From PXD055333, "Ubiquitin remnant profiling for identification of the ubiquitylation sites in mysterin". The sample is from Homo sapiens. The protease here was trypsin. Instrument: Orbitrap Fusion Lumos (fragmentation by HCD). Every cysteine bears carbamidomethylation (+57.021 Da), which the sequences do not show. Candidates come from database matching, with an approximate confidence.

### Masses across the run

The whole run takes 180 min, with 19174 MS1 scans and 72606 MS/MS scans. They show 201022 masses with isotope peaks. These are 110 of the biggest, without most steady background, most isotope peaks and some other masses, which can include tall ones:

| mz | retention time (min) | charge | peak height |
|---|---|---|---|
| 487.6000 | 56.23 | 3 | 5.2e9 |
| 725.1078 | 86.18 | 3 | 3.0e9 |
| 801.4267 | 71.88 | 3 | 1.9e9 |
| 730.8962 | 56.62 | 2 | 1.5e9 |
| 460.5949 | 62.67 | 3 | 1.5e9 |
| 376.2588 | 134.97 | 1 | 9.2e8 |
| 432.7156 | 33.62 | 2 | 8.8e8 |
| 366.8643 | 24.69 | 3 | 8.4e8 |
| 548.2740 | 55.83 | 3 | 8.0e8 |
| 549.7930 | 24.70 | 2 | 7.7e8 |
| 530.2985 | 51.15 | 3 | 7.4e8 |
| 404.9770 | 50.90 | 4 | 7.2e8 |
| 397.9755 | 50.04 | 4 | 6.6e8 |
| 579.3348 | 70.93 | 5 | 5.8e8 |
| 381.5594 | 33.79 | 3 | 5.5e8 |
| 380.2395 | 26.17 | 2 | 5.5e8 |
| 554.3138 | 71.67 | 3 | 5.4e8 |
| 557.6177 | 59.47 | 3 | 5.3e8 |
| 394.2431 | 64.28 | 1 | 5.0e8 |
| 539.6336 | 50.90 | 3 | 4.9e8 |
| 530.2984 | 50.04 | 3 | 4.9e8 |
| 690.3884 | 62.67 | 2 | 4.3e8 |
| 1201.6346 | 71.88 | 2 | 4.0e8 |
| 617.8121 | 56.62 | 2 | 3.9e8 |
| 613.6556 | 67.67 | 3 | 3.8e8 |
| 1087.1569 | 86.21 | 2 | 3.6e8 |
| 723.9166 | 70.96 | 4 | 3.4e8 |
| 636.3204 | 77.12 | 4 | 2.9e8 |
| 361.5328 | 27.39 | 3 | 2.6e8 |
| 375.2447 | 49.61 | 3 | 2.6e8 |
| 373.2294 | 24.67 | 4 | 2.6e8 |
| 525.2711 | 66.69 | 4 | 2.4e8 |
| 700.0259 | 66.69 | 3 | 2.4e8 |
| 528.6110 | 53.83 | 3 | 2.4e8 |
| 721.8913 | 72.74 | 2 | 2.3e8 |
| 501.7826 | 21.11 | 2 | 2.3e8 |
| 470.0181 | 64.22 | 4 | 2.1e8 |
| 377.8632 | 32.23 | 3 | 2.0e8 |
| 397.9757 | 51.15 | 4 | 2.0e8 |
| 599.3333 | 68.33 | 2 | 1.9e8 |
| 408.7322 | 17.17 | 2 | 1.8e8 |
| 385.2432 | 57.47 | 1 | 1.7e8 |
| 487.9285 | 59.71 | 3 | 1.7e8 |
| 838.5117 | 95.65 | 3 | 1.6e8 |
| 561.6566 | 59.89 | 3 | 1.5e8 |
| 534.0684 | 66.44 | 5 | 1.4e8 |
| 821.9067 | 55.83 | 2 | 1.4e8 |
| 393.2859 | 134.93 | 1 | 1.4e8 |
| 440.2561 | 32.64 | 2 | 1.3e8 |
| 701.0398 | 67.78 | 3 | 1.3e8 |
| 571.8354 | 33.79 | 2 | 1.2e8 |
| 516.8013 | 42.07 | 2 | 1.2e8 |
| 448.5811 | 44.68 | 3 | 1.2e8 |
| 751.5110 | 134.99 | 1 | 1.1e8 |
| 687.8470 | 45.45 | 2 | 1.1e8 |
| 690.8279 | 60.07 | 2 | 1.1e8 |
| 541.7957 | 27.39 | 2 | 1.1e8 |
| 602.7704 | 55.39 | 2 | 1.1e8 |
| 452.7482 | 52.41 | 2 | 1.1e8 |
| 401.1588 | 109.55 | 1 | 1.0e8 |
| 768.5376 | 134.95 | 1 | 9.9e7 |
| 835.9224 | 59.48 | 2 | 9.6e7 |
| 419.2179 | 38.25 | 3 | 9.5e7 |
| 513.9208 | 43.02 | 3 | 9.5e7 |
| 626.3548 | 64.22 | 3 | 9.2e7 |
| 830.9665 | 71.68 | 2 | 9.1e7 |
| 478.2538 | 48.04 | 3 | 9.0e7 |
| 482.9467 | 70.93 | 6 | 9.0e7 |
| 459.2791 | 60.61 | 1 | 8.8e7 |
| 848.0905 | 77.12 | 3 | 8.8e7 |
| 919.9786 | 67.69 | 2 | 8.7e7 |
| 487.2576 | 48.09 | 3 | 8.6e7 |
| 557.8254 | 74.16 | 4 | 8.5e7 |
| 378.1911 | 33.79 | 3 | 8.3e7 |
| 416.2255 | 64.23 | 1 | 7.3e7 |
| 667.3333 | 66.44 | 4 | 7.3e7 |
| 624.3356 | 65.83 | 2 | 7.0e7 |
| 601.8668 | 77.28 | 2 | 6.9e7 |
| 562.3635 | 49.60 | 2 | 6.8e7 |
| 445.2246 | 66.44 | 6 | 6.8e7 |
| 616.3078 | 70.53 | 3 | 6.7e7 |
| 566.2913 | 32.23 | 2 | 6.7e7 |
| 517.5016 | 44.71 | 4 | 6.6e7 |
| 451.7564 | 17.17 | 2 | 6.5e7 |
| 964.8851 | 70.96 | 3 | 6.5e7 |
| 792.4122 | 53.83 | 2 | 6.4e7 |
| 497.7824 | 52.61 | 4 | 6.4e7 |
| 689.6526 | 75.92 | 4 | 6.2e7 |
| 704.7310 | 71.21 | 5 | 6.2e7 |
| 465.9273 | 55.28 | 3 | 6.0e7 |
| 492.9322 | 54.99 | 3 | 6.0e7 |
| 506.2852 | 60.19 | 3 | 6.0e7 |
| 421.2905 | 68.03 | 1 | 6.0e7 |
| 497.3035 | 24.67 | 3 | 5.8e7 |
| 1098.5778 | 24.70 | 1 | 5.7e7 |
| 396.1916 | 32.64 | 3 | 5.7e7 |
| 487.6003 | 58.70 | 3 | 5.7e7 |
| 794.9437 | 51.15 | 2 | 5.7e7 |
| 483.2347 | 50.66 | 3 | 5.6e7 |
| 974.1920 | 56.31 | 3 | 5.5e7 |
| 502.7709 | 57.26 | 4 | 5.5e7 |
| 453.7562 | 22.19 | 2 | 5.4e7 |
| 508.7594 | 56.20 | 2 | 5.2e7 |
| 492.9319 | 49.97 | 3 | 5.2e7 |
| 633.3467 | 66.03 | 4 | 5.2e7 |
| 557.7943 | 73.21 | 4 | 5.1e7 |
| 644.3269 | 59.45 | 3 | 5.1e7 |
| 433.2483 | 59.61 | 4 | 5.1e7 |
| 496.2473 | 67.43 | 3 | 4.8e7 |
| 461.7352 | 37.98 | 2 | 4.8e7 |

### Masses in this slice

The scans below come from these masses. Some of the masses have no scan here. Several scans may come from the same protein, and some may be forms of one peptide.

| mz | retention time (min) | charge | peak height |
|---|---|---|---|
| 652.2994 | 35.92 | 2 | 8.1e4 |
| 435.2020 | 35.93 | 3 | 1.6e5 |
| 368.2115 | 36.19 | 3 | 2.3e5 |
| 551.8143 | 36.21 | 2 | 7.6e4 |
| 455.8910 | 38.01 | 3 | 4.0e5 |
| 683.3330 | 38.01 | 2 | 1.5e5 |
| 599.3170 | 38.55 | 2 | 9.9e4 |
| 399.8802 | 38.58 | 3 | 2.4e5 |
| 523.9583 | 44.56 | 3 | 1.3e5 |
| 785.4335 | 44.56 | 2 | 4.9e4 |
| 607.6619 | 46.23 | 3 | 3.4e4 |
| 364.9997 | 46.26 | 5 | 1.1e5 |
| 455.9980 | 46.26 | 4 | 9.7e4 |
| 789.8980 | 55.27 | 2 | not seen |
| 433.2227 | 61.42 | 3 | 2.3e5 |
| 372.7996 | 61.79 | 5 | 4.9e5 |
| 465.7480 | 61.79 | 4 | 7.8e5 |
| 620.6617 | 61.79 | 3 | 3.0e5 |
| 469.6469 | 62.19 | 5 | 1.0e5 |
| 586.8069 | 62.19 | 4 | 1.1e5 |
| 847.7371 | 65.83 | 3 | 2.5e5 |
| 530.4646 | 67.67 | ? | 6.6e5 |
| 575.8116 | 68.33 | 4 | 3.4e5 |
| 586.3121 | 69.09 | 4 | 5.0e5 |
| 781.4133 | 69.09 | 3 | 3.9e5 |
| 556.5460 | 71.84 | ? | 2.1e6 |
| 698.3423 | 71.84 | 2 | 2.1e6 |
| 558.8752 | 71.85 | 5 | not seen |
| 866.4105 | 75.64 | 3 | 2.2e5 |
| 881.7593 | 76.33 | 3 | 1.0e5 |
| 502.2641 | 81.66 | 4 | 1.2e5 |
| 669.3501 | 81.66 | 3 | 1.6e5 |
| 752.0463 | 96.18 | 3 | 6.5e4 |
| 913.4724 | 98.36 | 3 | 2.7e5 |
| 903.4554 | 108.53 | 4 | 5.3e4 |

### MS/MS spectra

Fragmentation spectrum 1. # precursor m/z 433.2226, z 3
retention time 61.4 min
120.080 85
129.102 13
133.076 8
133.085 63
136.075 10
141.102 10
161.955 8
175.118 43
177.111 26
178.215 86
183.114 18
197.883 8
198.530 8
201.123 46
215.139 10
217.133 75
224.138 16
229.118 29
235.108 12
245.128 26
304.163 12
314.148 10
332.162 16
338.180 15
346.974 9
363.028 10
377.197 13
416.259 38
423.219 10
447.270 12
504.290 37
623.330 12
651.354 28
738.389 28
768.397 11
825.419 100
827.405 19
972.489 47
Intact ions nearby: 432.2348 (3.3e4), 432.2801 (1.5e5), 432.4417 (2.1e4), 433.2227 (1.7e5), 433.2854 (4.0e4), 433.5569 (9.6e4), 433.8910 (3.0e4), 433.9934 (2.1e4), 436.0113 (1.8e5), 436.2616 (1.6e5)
Call: LDPFSSFSK[GG]R
Confidence: 99%
From: Protein CASP (CUX1, Q13948)
Interpreted peaks: y(1) at 175.118 | y(3) at 504.290 | y(4) at 651.354 | y(5) at 738.389 | y(6) at 825.419 | y(7) at 972.489 | b(2) at 229.118 | a(2) at 201.123 | internal PF-CO at 217.133 | internal FS at 235.108 | internal PF at 245.128 | internal PFS-H2O at 314.148 | internal PFS at 332.162 | immonium F at 120.080

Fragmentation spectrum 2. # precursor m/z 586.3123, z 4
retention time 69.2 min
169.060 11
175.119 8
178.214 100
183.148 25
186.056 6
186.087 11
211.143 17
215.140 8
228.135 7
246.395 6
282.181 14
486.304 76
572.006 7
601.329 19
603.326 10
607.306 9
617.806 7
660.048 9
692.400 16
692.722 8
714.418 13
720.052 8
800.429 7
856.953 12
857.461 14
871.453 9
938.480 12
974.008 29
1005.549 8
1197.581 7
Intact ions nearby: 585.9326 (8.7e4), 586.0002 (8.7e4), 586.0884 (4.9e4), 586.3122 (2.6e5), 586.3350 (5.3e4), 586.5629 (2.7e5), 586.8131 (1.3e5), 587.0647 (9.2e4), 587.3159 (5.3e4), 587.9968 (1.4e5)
Call: ANPLAYGISHK[GG]AYQIDPTLR
Confidence: 99%
From: Activating signal cointegrator 1 complex subunit 3 (ASCC3, Q8N3C0)
Interpreted peaks: y(1) at 175.119 | y(4) at 486.304 | y(5) at 601.329 | y(6) at 714.418 | y(8) at 1005.549 | y(14)^2+ at 856.953 | y(15)^2+ at 938.480 | y(16)^2+ at 974.008 | b(2) at 186.087 | b(8) at 800.429 | b(15)^2+ at 871.453 | b(2)-NH3 at 169.060 | internal PL-CO at 183.148 | internal PL at 211.143 | internal TL at 215.140 | internal PLA at 282.181 | y(14)^2+ iso1 at 857.461

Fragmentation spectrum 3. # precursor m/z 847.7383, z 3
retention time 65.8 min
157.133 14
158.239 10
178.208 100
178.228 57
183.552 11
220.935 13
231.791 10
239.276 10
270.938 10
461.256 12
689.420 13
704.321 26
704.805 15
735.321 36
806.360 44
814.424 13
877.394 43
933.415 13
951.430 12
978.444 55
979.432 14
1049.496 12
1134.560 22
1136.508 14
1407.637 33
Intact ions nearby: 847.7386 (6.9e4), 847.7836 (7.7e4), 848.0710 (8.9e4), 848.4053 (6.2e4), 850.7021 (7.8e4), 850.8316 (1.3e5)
Call: AIK[GG]QMFGPFPSSSATAACNATNR
Confidence: 90%
From: Activating signal cointegrator 1 complex subunit 3 (ASCC3, Q8N3C0)
Interpreted peaks: y(6) at 735.321 | y(7) at 806.360 | y(8) at 877.394 | y(9) at 978.444 | y(10) at 1049.496 | y(11) at 1136.508 | y(14) at 1407.637 | y(14)^2+ at 704.321 | a(2) at 157.133

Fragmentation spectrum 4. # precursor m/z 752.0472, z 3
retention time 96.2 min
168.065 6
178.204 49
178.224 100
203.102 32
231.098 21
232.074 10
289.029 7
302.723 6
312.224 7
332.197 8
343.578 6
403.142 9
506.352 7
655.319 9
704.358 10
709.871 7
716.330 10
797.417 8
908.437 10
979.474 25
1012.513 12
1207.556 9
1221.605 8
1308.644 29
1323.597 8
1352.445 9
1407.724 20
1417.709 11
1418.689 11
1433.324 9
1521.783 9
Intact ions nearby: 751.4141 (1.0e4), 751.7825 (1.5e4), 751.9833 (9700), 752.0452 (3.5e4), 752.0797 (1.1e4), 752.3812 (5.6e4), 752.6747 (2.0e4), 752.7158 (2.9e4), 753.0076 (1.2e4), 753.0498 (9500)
Call: TEGDIFAIVSK[GG]AEEFDQIK
Confidence: 90%
From: Activating signal cointegrator 1 complex subunit 3 (ASCC3, Q8N3C0)
Interpreted peaks: y(7) at 908.437 | y(8) at 979.474 | y(9) at 1221.605 | y(10) at 1308.644 | y(11) at 1407.724 | y(11)^2+ at 704.358 | y(17)^2+ at 1012.513 | b(2) at 231.098 | b(4) at 403.142 | b(7)-H2O at 716.330 | a(2) at 203.102 | internal IFA at 332.197

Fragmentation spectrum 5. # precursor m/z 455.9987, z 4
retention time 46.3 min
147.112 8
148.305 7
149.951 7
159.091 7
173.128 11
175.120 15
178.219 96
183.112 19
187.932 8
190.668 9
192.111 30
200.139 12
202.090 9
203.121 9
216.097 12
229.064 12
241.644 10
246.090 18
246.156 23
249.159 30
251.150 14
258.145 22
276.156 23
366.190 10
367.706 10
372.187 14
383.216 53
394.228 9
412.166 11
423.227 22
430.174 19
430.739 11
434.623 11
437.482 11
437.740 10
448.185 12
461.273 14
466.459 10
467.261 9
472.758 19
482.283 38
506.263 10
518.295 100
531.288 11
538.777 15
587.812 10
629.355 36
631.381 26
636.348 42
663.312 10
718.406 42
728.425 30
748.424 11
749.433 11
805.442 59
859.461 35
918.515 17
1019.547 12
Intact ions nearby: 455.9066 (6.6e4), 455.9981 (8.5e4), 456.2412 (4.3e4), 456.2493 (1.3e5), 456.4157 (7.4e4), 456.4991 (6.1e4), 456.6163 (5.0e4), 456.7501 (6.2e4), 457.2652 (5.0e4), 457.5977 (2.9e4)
Call: QVK[GG]AGHQVMVFVHAR
Confidence: 99%
From: Activating signal cointegrator 1 complex subunit 3 (ASCC3, Q8N3C0)
Interpreted peaks: y(1) at 175.120 | y(2) at 246.156 | y(3) at 383.216 | y(3)^2+ at 192.111 | y(4) at 482.283 | y(4)^2+ at 241.644 | y(5) at 629.355 | y(6) at 728.425 | y(7) at 859.461 | y(3)-NH3 at 366.190 | b(7)-H2O^2+ at 423.227 | b(8)-H2O^2+ at 472.758 | b(10)-H2O^2+ at 587.812 | a(2) at 200.139

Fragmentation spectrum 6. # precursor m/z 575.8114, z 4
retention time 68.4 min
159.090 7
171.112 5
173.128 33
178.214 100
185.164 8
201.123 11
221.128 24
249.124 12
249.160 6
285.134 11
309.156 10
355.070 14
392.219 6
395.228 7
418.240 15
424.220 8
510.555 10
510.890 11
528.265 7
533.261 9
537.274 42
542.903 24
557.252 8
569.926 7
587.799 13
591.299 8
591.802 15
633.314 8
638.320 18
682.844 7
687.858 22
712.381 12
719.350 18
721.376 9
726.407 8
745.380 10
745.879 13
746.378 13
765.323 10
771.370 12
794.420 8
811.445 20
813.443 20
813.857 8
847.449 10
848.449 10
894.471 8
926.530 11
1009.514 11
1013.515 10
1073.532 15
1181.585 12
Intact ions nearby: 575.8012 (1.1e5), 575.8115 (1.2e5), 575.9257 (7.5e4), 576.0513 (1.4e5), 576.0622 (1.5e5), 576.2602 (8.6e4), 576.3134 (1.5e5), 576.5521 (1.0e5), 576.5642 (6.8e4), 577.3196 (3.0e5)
Call: SIAK[GG]ADLIVTTPEKWDGVSR
Confidence: 99%
From: Activating signal cointegrator 1 complex subunit 3 (ASCC3, Q8N3C0)
Interpreted peaks: y(4) at 418.240 | y(5) at 533.261 | y(6) at 719.350 | y(7) at 847.449 | y(7)^2+ at 424.220 | y(9) at 1073.532 | y(9)^2+ at 537.274 | y(10)^2+ at 587.799 | y(11)^2+ at 638.320 | y(12)^2+ at 687.858 | b(2) at 201.123 | b(7) at 813.443 | b(8) at 926.530 | y(9)-H2O^2+ at 528.265 | a(2) at 173.128 | immonium W at 159.090 | y(7) iso1 at 848.449

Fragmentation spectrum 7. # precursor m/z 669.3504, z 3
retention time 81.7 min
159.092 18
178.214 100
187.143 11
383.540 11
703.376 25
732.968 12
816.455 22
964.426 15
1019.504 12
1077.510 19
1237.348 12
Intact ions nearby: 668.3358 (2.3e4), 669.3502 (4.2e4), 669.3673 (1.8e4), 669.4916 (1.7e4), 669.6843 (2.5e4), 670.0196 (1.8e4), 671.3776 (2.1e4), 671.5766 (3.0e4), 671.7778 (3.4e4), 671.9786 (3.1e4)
Call: SK[GG]DEGWFLILGEVDKR
Confidence: 90%
From: Activating signal cointegrator 1 complex subunit 3 (ASCC3, Q8N3C0)
Interpreted peaks: y(6) at 703.376 | y(7) at 816.455 | b(7) at 964.426 | b(8) at 1077.510 | immonium W at 159.092

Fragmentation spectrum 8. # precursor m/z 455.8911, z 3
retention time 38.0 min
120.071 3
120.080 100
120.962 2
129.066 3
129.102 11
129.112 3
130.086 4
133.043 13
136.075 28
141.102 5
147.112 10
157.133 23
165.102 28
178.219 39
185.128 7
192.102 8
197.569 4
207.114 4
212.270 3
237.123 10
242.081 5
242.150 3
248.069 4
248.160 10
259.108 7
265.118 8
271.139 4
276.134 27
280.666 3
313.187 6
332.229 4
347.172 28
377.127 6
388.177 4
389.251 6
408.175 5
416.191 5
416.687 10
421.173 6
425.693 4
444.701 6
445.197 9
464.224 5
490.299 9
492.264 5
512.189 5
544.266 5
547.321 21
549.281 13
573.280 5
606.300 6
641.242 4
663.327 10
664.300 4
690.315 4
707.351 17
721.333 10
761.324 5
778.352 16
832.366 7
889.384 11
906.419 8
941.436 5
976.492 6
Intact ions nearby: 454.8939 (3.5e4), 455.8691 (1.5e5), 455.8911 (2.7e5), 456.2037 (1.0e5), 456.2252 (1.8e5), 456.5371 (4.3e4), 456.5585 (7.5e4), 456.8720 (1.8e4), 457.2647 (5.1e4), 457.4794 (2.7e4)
Call: FQALQDNCK[GG]K
Confidence: 99%
From: Activating signal cointegrator 1 complex subunit 3 (ASCC3, Q8N3C0)
Interpreted peaks: y(1) at 147.112 | y(2) at 389.251 | y(3) at 549.281 | y(4) at 663.327 | y(5) at 778.352 | y(6) at 906.419 | b(2) at 276.134 | b(3) at 347.172 | y(1)-H2O at 129.102 | y(1)-NH3 at 130.086 | y(5)-NH3 at 761.324 | y(6)-NH3 at 889.384 | y(6)-H2O^2+ at 444.701 | y(6)-NH3^2+ at 445.197 | b(2)-NH3 at 259.108 | internal QAL at 313.187 | immonium F at 120.080 | immonium C(cam) at 133.043

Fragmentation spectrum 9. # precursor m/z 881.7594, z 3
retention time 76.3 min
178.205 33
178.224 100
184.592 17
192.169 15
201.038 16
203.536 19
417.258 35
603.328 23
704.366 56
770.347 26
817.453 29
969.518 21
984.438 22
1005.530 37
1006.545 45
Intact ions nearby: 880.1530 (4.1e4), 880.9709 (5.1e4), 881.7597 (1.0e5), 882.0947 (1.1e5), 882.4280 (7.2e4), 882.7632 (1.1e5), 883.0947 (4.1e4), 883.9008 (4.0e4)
Call: GSWDDLVEGHNELSVSTLTADK[GG]R
Confidence: 90%
From: Activating signal cointegrator 1 complex subunit 3 (ASCC3, Q8N3C0)
Interpreted peaks: y(2) at 417.258 | y(4) at 603.328 | y(5) at 704.366 | y(6) at 817.453 | y(8) at 1005.530 | b(14)^2+ at 770.347

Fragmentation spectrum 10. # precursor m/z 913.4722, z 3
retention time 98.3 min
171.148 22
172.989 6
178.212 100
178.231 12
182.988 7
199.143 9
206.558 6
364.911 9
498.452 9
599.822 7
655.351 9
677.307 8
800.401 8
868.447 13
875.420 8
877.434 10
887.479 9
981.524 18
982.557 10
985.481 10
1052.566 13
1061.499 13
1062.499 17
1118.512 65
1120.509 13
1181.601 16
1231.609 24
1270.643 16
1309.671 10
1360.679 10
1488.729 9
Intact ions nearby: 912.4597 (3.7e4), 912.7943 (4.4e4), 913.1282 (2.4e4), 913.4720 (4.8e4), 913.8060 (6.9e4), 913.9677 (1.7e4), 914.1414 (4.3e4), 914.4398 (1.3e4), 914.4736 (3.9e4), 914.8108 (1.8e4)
Call: VVPTEK[GG]GQLLAEQLGFDFFEASAK
Confidence: 60%
From: Ras-related protein Rab-3B (RAB3B, P20337), if the peptide is right
Interpreted peaks: y(9) at 1061.499 | y(10) at 1118.512 | y(11) at 1231.609 | y(13) at 1488.729 | y(22)^2+ at 1270.643 | b(2) at 199.143 | a(2) at 171.148 | y(9) iso1 at 1062.499

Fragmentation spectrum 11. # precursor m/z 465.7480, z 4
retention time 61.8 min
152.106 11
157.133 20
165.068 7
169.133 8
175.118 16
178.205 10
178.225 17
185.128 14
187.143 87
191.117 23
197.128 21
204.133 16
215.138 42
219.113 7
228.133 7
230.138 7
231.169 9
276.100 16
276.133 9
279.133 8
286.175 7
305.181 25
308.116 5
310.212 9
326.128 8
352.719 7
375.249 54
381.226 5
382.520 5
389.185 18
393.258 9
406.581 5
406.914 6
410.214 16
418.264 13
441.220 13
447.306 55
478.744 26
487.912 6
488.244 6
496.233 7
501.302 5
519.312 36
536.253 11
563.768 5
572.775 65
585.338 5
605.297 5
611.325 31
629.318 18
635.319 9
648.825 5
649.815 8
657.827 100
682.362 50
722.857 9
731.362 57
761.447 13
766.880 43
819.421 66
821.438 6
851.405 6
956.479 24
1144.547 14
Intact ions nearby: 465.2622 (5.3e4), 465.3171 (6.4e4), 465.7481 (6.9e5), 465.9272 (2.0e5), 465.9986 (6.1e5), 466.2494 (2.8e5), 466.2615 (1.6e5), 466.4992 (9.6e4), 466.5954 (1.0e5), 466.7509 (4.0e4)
Call: LTLAFGIGMHHAGLHER
Confidence: 99%
From: Activating signal cointegrator 1 complex subunit 3 (ASCC3, Q8N3C0)
Interpreted peaks: y(1) at 175.118 | y(3) at 441.220 | y(5) at 611.325 | y(6) at 682.362 | y(7) at 819.421 | y(7)^2+ at 410.214 | y(8) at 956.479 | y(8)^2+ at 478.744 | y(10) at 1144.547 | y(10)^2+ at 572.775 | y(11)^2+ at 629.318 | y(12)^2+ at 657.827 | y(13)^2+ at 731.362 | y(13)^3+ at 487.912 | y(14)^2+ at 766.880 | b(2) at 215.138 | y(10)-H2O^2+ at 563.768 | y(12)-H2O^2+ at 648.825 | b(2)-H2O at 197.128 | b(3)-H2O at 310.212 | b(6)-H2O at 585.338 | a(2) at 187.143 | internal LA-CO at 157.133 | internal LA at 185.128 | internal AF-CO at 191.117 | internal AF at 219.113 | internal GIG at 228.133 | internal AFG at 276.133 | internal TLA at 286.175 | internal GMH at 326.128 | y(13)^3+ iso1 at 488.244

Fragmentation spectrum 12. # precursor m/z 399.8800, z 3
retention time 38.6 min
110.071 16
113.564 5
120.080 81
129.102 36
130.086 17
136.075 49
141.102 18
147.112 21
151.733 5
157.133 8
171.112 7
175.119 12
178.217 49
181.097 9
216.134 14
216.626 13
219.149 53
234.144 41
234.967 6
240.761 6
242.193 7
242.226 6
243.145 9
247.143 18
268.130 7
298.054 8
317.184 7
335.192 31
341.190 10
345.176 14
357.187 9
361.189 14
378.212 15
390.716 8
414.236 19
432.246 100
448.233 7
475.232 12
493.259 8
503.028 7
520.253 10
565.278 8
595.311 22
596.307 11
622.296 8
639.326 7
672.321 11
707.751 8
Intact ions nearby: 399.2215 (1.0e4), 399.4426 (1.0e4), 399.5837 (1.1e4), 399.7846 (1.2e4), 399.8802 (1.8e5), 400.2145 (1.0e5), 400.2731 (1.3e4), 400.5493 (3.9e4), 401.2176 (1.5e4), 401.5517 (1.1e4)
Call: VFNK[GG]YPTSK
Confidence: 99%
From: Activating signal cointegrator 1 complex subunit 3 (ASCC3, Q8N3C0)
Interpreted peaks: y(1) at 147.112 | y(2) at 234.144 | y(3) at 335.192 | y(4) at 432.246 | y(4)^2+ at 216.626 | y(5) at 595.311 | b(2) at 247.143 | b(3) at 361.189 | y(1)-H2O at 129.102 | y(1)-NH3 at 130.086 | y(2)-H2O at 216.134 | y(3)-H2O at 317.184 | y(4)-H2O at 414.236 | a(2) at 219.149 | internal NK[GG] at 357.187 | internal NK[GG]Y at 520.253 | immonium F at 120.080 | immonium Y at 136.075

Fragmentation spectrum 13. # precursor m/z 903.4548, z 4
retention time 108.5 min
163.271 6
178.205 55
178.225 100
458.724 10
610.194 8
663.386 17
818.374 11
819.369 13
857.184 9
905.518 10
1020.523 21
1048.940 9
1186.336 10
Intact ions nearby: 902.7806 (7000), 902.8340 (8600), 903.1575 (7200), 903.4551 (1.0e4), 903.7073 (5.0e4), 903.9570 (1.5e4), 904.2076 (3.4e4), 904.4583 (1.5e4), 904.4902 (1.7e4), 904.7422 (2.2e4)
Call: IPYSEPMPLSFEEK[GG]PVYIQDLDEIGQLAFK
Confidence: 60%
From: Activating signal cointegrator 1 complex subunit 3 (ASCC3, Q8N3C0), if the peptide is right
Interpreted peaks: y(6) at 663.386 | y(8) at 905.518 | y(9) at 1020.523 | b(7) at 818.374

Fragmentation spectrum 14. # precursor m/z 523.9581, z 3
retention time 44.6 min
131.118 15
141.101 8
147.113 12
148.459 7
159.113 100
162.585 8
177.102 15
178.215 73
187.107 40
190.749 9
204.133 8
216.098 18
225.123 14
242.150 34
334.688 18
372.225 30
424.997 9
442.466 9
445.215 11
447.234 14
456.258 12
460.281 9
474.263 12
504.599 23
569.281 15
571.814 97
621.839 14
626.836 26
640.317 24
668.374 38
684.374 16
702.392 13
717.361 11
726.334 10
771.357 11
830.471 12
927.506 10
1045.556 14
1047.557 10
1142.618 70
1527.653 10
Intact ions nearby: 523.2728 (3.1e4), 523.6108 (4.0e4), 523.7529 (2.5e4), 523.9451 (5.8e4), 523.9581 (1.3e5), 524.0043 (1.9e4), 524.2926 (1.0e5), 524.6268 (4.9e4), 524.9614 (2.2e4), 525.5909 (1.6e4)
Call: SVLQPSQQK[GG]LAEK
Confidence: 95%
From: Nck-associated protein 1 (NCKAP1, Q9Y2A7)
Interpreted peaks: y(1) at 147.113 | y(4) at 460.281 | y(6) at 830.471 | y(8) at 1045.556 | y(9) at 1142.618 | y(9)^2+ at 571.814 | b(2) at 187.107 | y(10)-H2O^2+ at 626.836 | a(2) at 159.113 | internal SQ at 216.098 | internal LQ at 242.150

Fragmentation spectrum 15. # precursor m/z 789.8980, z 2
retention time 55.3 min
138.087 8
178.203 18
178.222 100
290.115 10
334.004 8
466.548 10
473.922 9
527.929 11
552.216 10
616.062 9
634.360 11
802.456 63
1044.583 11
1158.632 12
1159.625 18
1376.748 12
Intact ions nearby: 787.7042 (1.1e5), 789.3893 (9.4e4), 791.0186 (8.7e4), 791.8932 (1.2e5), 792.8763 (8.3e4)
Call: MASMNK[GG]PAFQAIR
Confidence: 90%
From: Activating signal cointegrator 1 complex subunit 3 (ASCC3, Q8N3C0)
Interpreted peaks: y(5) at 634.360 | y(7) at 802.456 | y(8) at 1044.583 | y(9) at 1158.632 | b(3) at 290.115

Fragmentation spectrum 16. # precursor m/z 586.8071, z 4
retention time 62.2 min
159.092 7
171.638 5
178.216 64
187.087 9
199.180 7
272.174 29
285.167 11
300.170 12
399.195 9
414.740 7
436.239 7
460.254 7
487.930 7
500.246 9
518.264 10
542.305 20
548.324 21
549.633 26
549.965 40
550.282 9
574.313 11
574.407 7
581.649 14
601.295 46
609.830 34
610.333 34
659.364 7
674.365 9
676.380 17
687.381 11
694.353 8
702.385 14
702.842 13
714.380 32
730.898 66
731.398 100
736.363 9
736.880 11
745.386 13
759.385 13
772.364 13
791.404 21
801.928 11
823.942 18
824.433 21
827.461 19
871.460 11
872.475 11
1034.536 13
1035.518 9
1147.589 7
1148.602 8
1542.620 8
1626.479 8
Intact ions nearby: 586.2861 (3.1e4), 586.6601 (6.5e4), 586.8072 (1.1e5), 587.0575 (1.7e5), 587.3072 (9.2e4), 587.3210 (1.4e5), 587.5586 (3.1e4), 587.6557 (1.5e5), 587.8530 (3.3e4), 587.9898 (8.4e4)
Call: AGRPQFDK[GG]FGEGIIITTHDK
Confidence: 90%
From: Activating signal cointegrator 1 complex subunit 3 (ASCC3, Q8N3C0)
Interpreted peaks: y(3) at 399.195 | y(4) at 500.246 | y(5) at 601.295 | y(6) at 714.380 | y(7) at 827.461 | b(3) at 285.167 | b(7) at 772.364 | b(12)^2+ at 702.842 | b(13)^2+ at 759.385 | b(15)^2+ at 872.475

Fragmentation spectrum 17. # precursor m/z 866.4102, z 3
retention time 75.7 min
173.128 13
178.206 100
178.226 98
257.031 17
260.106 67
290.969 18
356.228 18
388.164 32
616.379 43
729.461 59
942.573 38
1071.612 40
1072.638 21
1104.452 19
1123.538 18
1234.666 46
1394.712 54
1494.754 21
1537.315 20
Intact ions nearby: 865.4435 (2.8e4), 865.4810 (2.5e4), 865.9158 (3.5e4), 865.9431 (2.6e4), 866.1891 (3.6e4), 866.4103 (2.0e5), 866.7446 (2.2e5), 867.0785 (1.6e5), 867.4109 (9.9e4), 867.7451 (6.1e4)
Call: MQQLNNMDEVCYENVLK[GG]QVK
Confidence: 90%
From: Activating signal cointegrator 1 complex subunit 3 (ASCC3, Q8N3C0)
Interpreted peaks: y(4) at 616.379 | y(5) at 729.461 | y(7) at 942.573 | y(8) at 1071.612 | y(9) at 1234.666 | y(10) at 1394.712 | b(2) at 260.106 | b(3) at 388.164 | b(9) at 1104.452 | y(3)-H2O at 356.228

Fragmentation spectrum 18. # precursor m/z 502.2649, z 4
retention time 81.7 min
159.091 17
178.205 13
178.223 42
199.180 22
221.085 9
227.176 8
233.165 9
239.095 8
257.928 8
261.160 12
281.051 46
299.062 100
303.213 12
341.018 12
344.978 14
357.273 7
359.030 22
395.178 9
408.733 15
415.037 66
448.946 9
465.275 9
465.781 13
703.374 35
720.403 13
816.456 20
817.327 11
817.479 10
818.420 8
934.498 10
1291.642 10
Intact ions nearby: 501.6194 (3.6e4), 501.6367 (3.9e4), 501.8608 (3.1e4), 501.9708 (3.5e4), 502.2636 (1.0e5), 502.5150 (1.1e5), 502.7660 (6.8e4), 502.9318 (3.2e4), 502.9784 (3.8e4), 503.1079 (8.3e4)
Call: SK[GG]DEGWFLILGEVDKR
Confidence: 90%
From: Activating signal cointegrator 1 complex subunit 3 (ASCC3, Q8N3C0)
Interpreted peaks: y(2) at 303.213 | y(6) at 703.374 | y(7) at 816.456 | y(7)^2+ at 408.733 | y(8)^2+ at 465.275 | immonium W at 159.091

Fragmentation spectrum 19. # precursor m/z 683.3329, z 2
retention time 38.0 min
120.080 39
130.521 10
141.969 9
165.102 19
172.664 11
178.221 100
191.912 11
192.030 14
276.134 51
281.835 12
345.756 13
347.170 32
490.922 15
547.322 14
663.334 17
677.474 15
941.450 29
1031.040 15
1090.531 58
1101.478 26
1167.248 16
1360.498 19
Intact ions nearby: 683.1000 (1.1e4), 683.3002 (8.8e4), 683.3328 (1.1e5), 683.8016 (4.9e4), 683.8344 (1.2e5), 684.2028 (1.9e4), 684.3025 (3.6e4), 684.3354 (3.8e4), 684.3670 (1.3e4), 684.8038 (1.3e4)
The same neutral mass as scan 8, in a different charge state and at about the same time. Shared peaks include that scan's b(2), b(3) and y(4).
Call: FQALQDNCK[GG]K
Confidence: 85%
Competing matches: FQALQDNCKK[GG] (confidence 5%)
From: Activating signal cointegrator 1 complex subunit 3 (ASCC3, Q8N3C0)
Interpreted peaks (top candidate): y(4) at 663.334 | y(8) at 1090.531 | b(2) at 276.134 | b(3) at 347.170 | immonium F at 120.080

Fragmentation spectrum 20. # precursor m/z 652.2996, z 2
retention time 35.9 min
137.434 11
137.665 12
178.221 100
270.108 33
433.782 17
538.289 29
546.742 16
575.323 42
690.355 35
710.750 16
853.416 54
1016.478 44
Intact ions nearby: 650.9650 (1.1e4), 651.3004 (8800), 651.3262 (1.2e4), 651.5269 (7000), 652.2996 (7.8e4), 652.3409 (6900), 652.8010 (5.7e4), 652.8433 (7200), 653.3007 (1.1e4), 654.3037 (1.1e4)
Call: GTEYYDGK[GG]TR
Confidence: 90%
From: Activating signal cointegrator 1 complex subunit 3 (ASCC3, Q8N3C0)
Interpreted peaks: y(4) at 575.323 | y(5) at 690.355 | y(6) at 853.416 | y(7) at 1016.478 | b(3)-H2O at 270.108

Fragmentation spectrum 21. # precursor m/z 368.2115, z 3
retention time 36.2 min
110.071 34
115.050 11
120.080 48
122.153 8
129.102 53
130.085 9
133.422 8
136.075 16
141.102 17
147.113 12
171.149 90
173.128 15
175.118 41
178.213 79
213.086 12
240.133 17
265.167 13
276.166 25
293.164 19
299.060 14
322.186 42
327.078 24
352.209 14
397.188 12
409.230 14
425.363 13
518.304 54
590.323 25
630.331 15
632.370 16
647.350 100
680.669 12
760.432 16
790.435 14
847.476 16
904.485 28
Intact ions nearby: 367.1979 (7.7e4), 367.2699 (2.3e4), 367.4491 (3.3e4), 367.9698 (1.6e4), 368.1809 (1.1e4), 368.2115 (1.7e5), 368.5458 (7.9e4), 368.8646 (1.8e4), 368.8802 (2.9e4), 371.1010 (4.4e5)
Call: VVGSLEK[GG]TR
Confidence: 99%
From: Transmembrane protein with metallophosphoesterase domain (TMPPE, Q6ZT21)
Interpreted peaks: y(1) at 175.118 | y(2) at 276.166 | y(3) at 518.304 | y(4) at 647.350 | y(5) at 760.432 | y(6) at 847.476 | y(7) at 904.485 | y(4)-NH3 at 630.331 | a(2) at 171.149

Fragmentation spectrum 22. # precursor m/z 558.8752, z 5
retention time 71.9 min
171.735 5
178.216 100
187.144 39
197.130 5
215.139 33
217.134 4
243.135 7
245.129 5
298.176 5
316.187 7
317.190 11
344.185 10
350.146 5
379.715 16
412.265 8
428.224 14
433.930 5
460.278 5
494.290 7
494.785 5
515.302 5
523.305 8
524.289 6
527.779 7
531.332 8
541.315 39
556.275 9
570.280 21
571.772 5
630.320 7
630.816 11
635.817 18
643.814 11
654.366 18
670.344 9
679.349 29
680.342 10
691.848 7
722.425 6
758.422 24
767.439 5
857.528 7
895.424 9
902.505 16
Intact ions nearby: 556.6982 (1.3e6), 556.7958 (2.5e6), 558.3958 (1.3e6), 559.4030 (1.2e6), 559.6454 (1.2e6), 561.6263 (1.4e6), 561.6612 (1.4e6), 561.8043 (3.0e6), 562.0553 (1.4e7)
Call: AK[GG]NCGHIPFFFPTQGHDYVLAEK
Confidence: 90%
From: Activating signal cointegrator 1 complex subunit 3 (ASCC3, Q8N3C0)
Interpreted peaks: y(4) at 460.278 | y(11)^2+ at 630.816 | y(12)^2+ at 679.349 | y(17)^3+ at 670.344 | b(3) at 428.224 | b(7) at 895.424 | b(9)^2+ at 570.280 | b(10)^2+ at 643.814 | y(10)-NH3^2+ at 571.772

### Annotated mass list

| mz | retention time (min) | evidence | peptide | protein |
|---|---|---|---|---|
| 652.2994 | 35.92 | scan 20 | GTEYYDGK[GG]TR | ASCC3 |
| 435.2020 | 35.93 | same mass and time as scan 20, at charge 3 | GTEYYDGK[GG]TR | ASCC3 |
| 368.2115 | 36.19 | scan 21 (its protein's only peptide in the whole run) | VVGSLEK[GG]TR | TMPPE (rests on one peptide) |
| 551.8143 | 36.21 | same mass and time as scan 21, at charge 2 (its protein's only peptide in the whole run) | VVGSLEK[GG]TR | TMPPE (rests on one peptide) |
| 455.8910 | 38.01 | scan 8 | FQALQDNCK[GG]K | ASCC3 |
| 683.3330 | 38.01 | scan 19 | FQALQDNCK[GG]K (site uncertain) | ASCC3 |
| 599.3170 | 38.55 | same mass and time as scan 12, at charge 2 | VFNK[GG]YPTSK | ASCC3 |
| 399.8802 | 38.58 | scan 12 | VFNK[GG]YPTSK | ASCC3 |
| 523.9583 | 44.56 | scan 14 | SVLQPSQQK[GG]LAEK | NCKAP1 |
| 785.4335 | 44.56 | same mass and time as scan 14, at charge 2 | SVLQPSQQK[GG]LAEK | NCKAP1 |
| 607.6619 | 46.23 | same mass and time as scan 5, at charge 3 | QVK[GG]AGHQVMVFVHAR | ASCC3 |
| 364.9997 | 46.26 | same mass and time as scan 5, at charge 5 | QVK[GG]AGHQVMVFVHAR | ASCC3 |
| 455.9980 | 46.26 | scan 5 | QVK[GG]AGHQVMVFVHAR | ASCC3 |
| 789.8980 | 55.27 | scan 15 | MASMNK[GG]PAFQAIR | ASCC3 |
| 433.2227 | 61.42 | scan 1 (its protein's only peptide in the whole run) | LDPFSSFSK[GG]R | CUX1 (rests on one peptide) |
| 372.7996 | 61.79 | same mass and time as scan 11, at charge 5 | LTLAFGIGMHHAGLHER | ASCC3 |
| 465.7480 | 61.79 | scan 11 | LTLAFGIGMHHAGLHER | ASCC3 |
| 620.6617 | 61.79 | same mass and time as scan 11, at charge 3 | LTLAFGIGMHHAGLHER | ASCC3 |
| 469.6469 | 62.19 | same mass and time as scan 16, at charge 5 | AGRPQFDK[GG]FGEGIIITTHDK | ASCC3 |
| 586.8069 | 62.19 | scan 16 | AGRPQFDK[GG]FGEGIIITTHDK | ASCC3 |
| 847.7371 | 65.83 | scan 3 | AIK[GG]QMFGPFPSSSATAACNATNR | ASCC3 |
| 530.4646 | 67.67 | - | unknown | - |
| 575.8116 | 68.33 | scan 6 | SIAK[GG]ADLIVTTPEKWDGVSR | ASCC3 |
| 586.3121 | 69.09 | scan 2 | ANPLAYGISHK[GG]AYQIDPTLR | ASCC3 |
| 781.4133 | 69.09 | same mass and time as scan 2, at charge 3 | ANPLAYGISHK[GG]AYQIDPTLR | ASCC3 |
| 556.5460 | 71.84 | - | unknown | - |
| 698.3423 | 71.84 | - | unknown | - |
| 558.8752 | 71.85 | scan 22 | AK[GG]NCGHIPFFFPTQGHDYVLAEK | ASCC3 |
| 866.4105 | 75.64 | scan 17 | MQQLNNMDEVCYENVLK[GG]QVK | ASCC3 |
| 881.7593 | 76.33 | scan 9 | GSWDDLVEGHNELSVSTLTADK[GG]R | ASCC3 |
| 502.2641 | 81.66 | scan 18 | SK[GG]DEGWFLILGEVDKR | ASCC3 |
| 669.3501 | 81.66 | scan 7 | SK[GG]DEGWFLILGEVDKR | ASCC3 |
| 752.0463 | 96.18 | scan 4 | TEGDIFAIVSK[GG]AEEFDQIK | ASCC3 |
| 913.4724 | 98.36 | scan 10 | VVPTEK[GG]GQLLAEQLGFDFFEASAK (uncertain) | RAB3B, if the peptide is right |
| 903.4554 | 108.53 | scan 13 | IPYSEPMPLSFEEK[GG]PVYIQDLDEIGQLAFK (uncertain) | ASCC3, if the peptide is right |

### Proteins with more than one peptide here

- Scans 2, 3, 4, 5, 6, 7, 8, 9, 11, 12, 15, 16, 17, 18, 19, 20 and 22: 15 peptides of Activating signal cointegrator 1 complex subunit 3 (ASCC3, Q8N3C0). These scans cover residues 114-136, 303-312, 694-725, 739-761, 853-872, 928-947, 1007-1025, 1366-1374, 1417-1436, 1538-1550, 1610-1626, 1664-1673, 2044-2066 and 2110-2125 of its 2202 residues. Scan 13 may belong here too.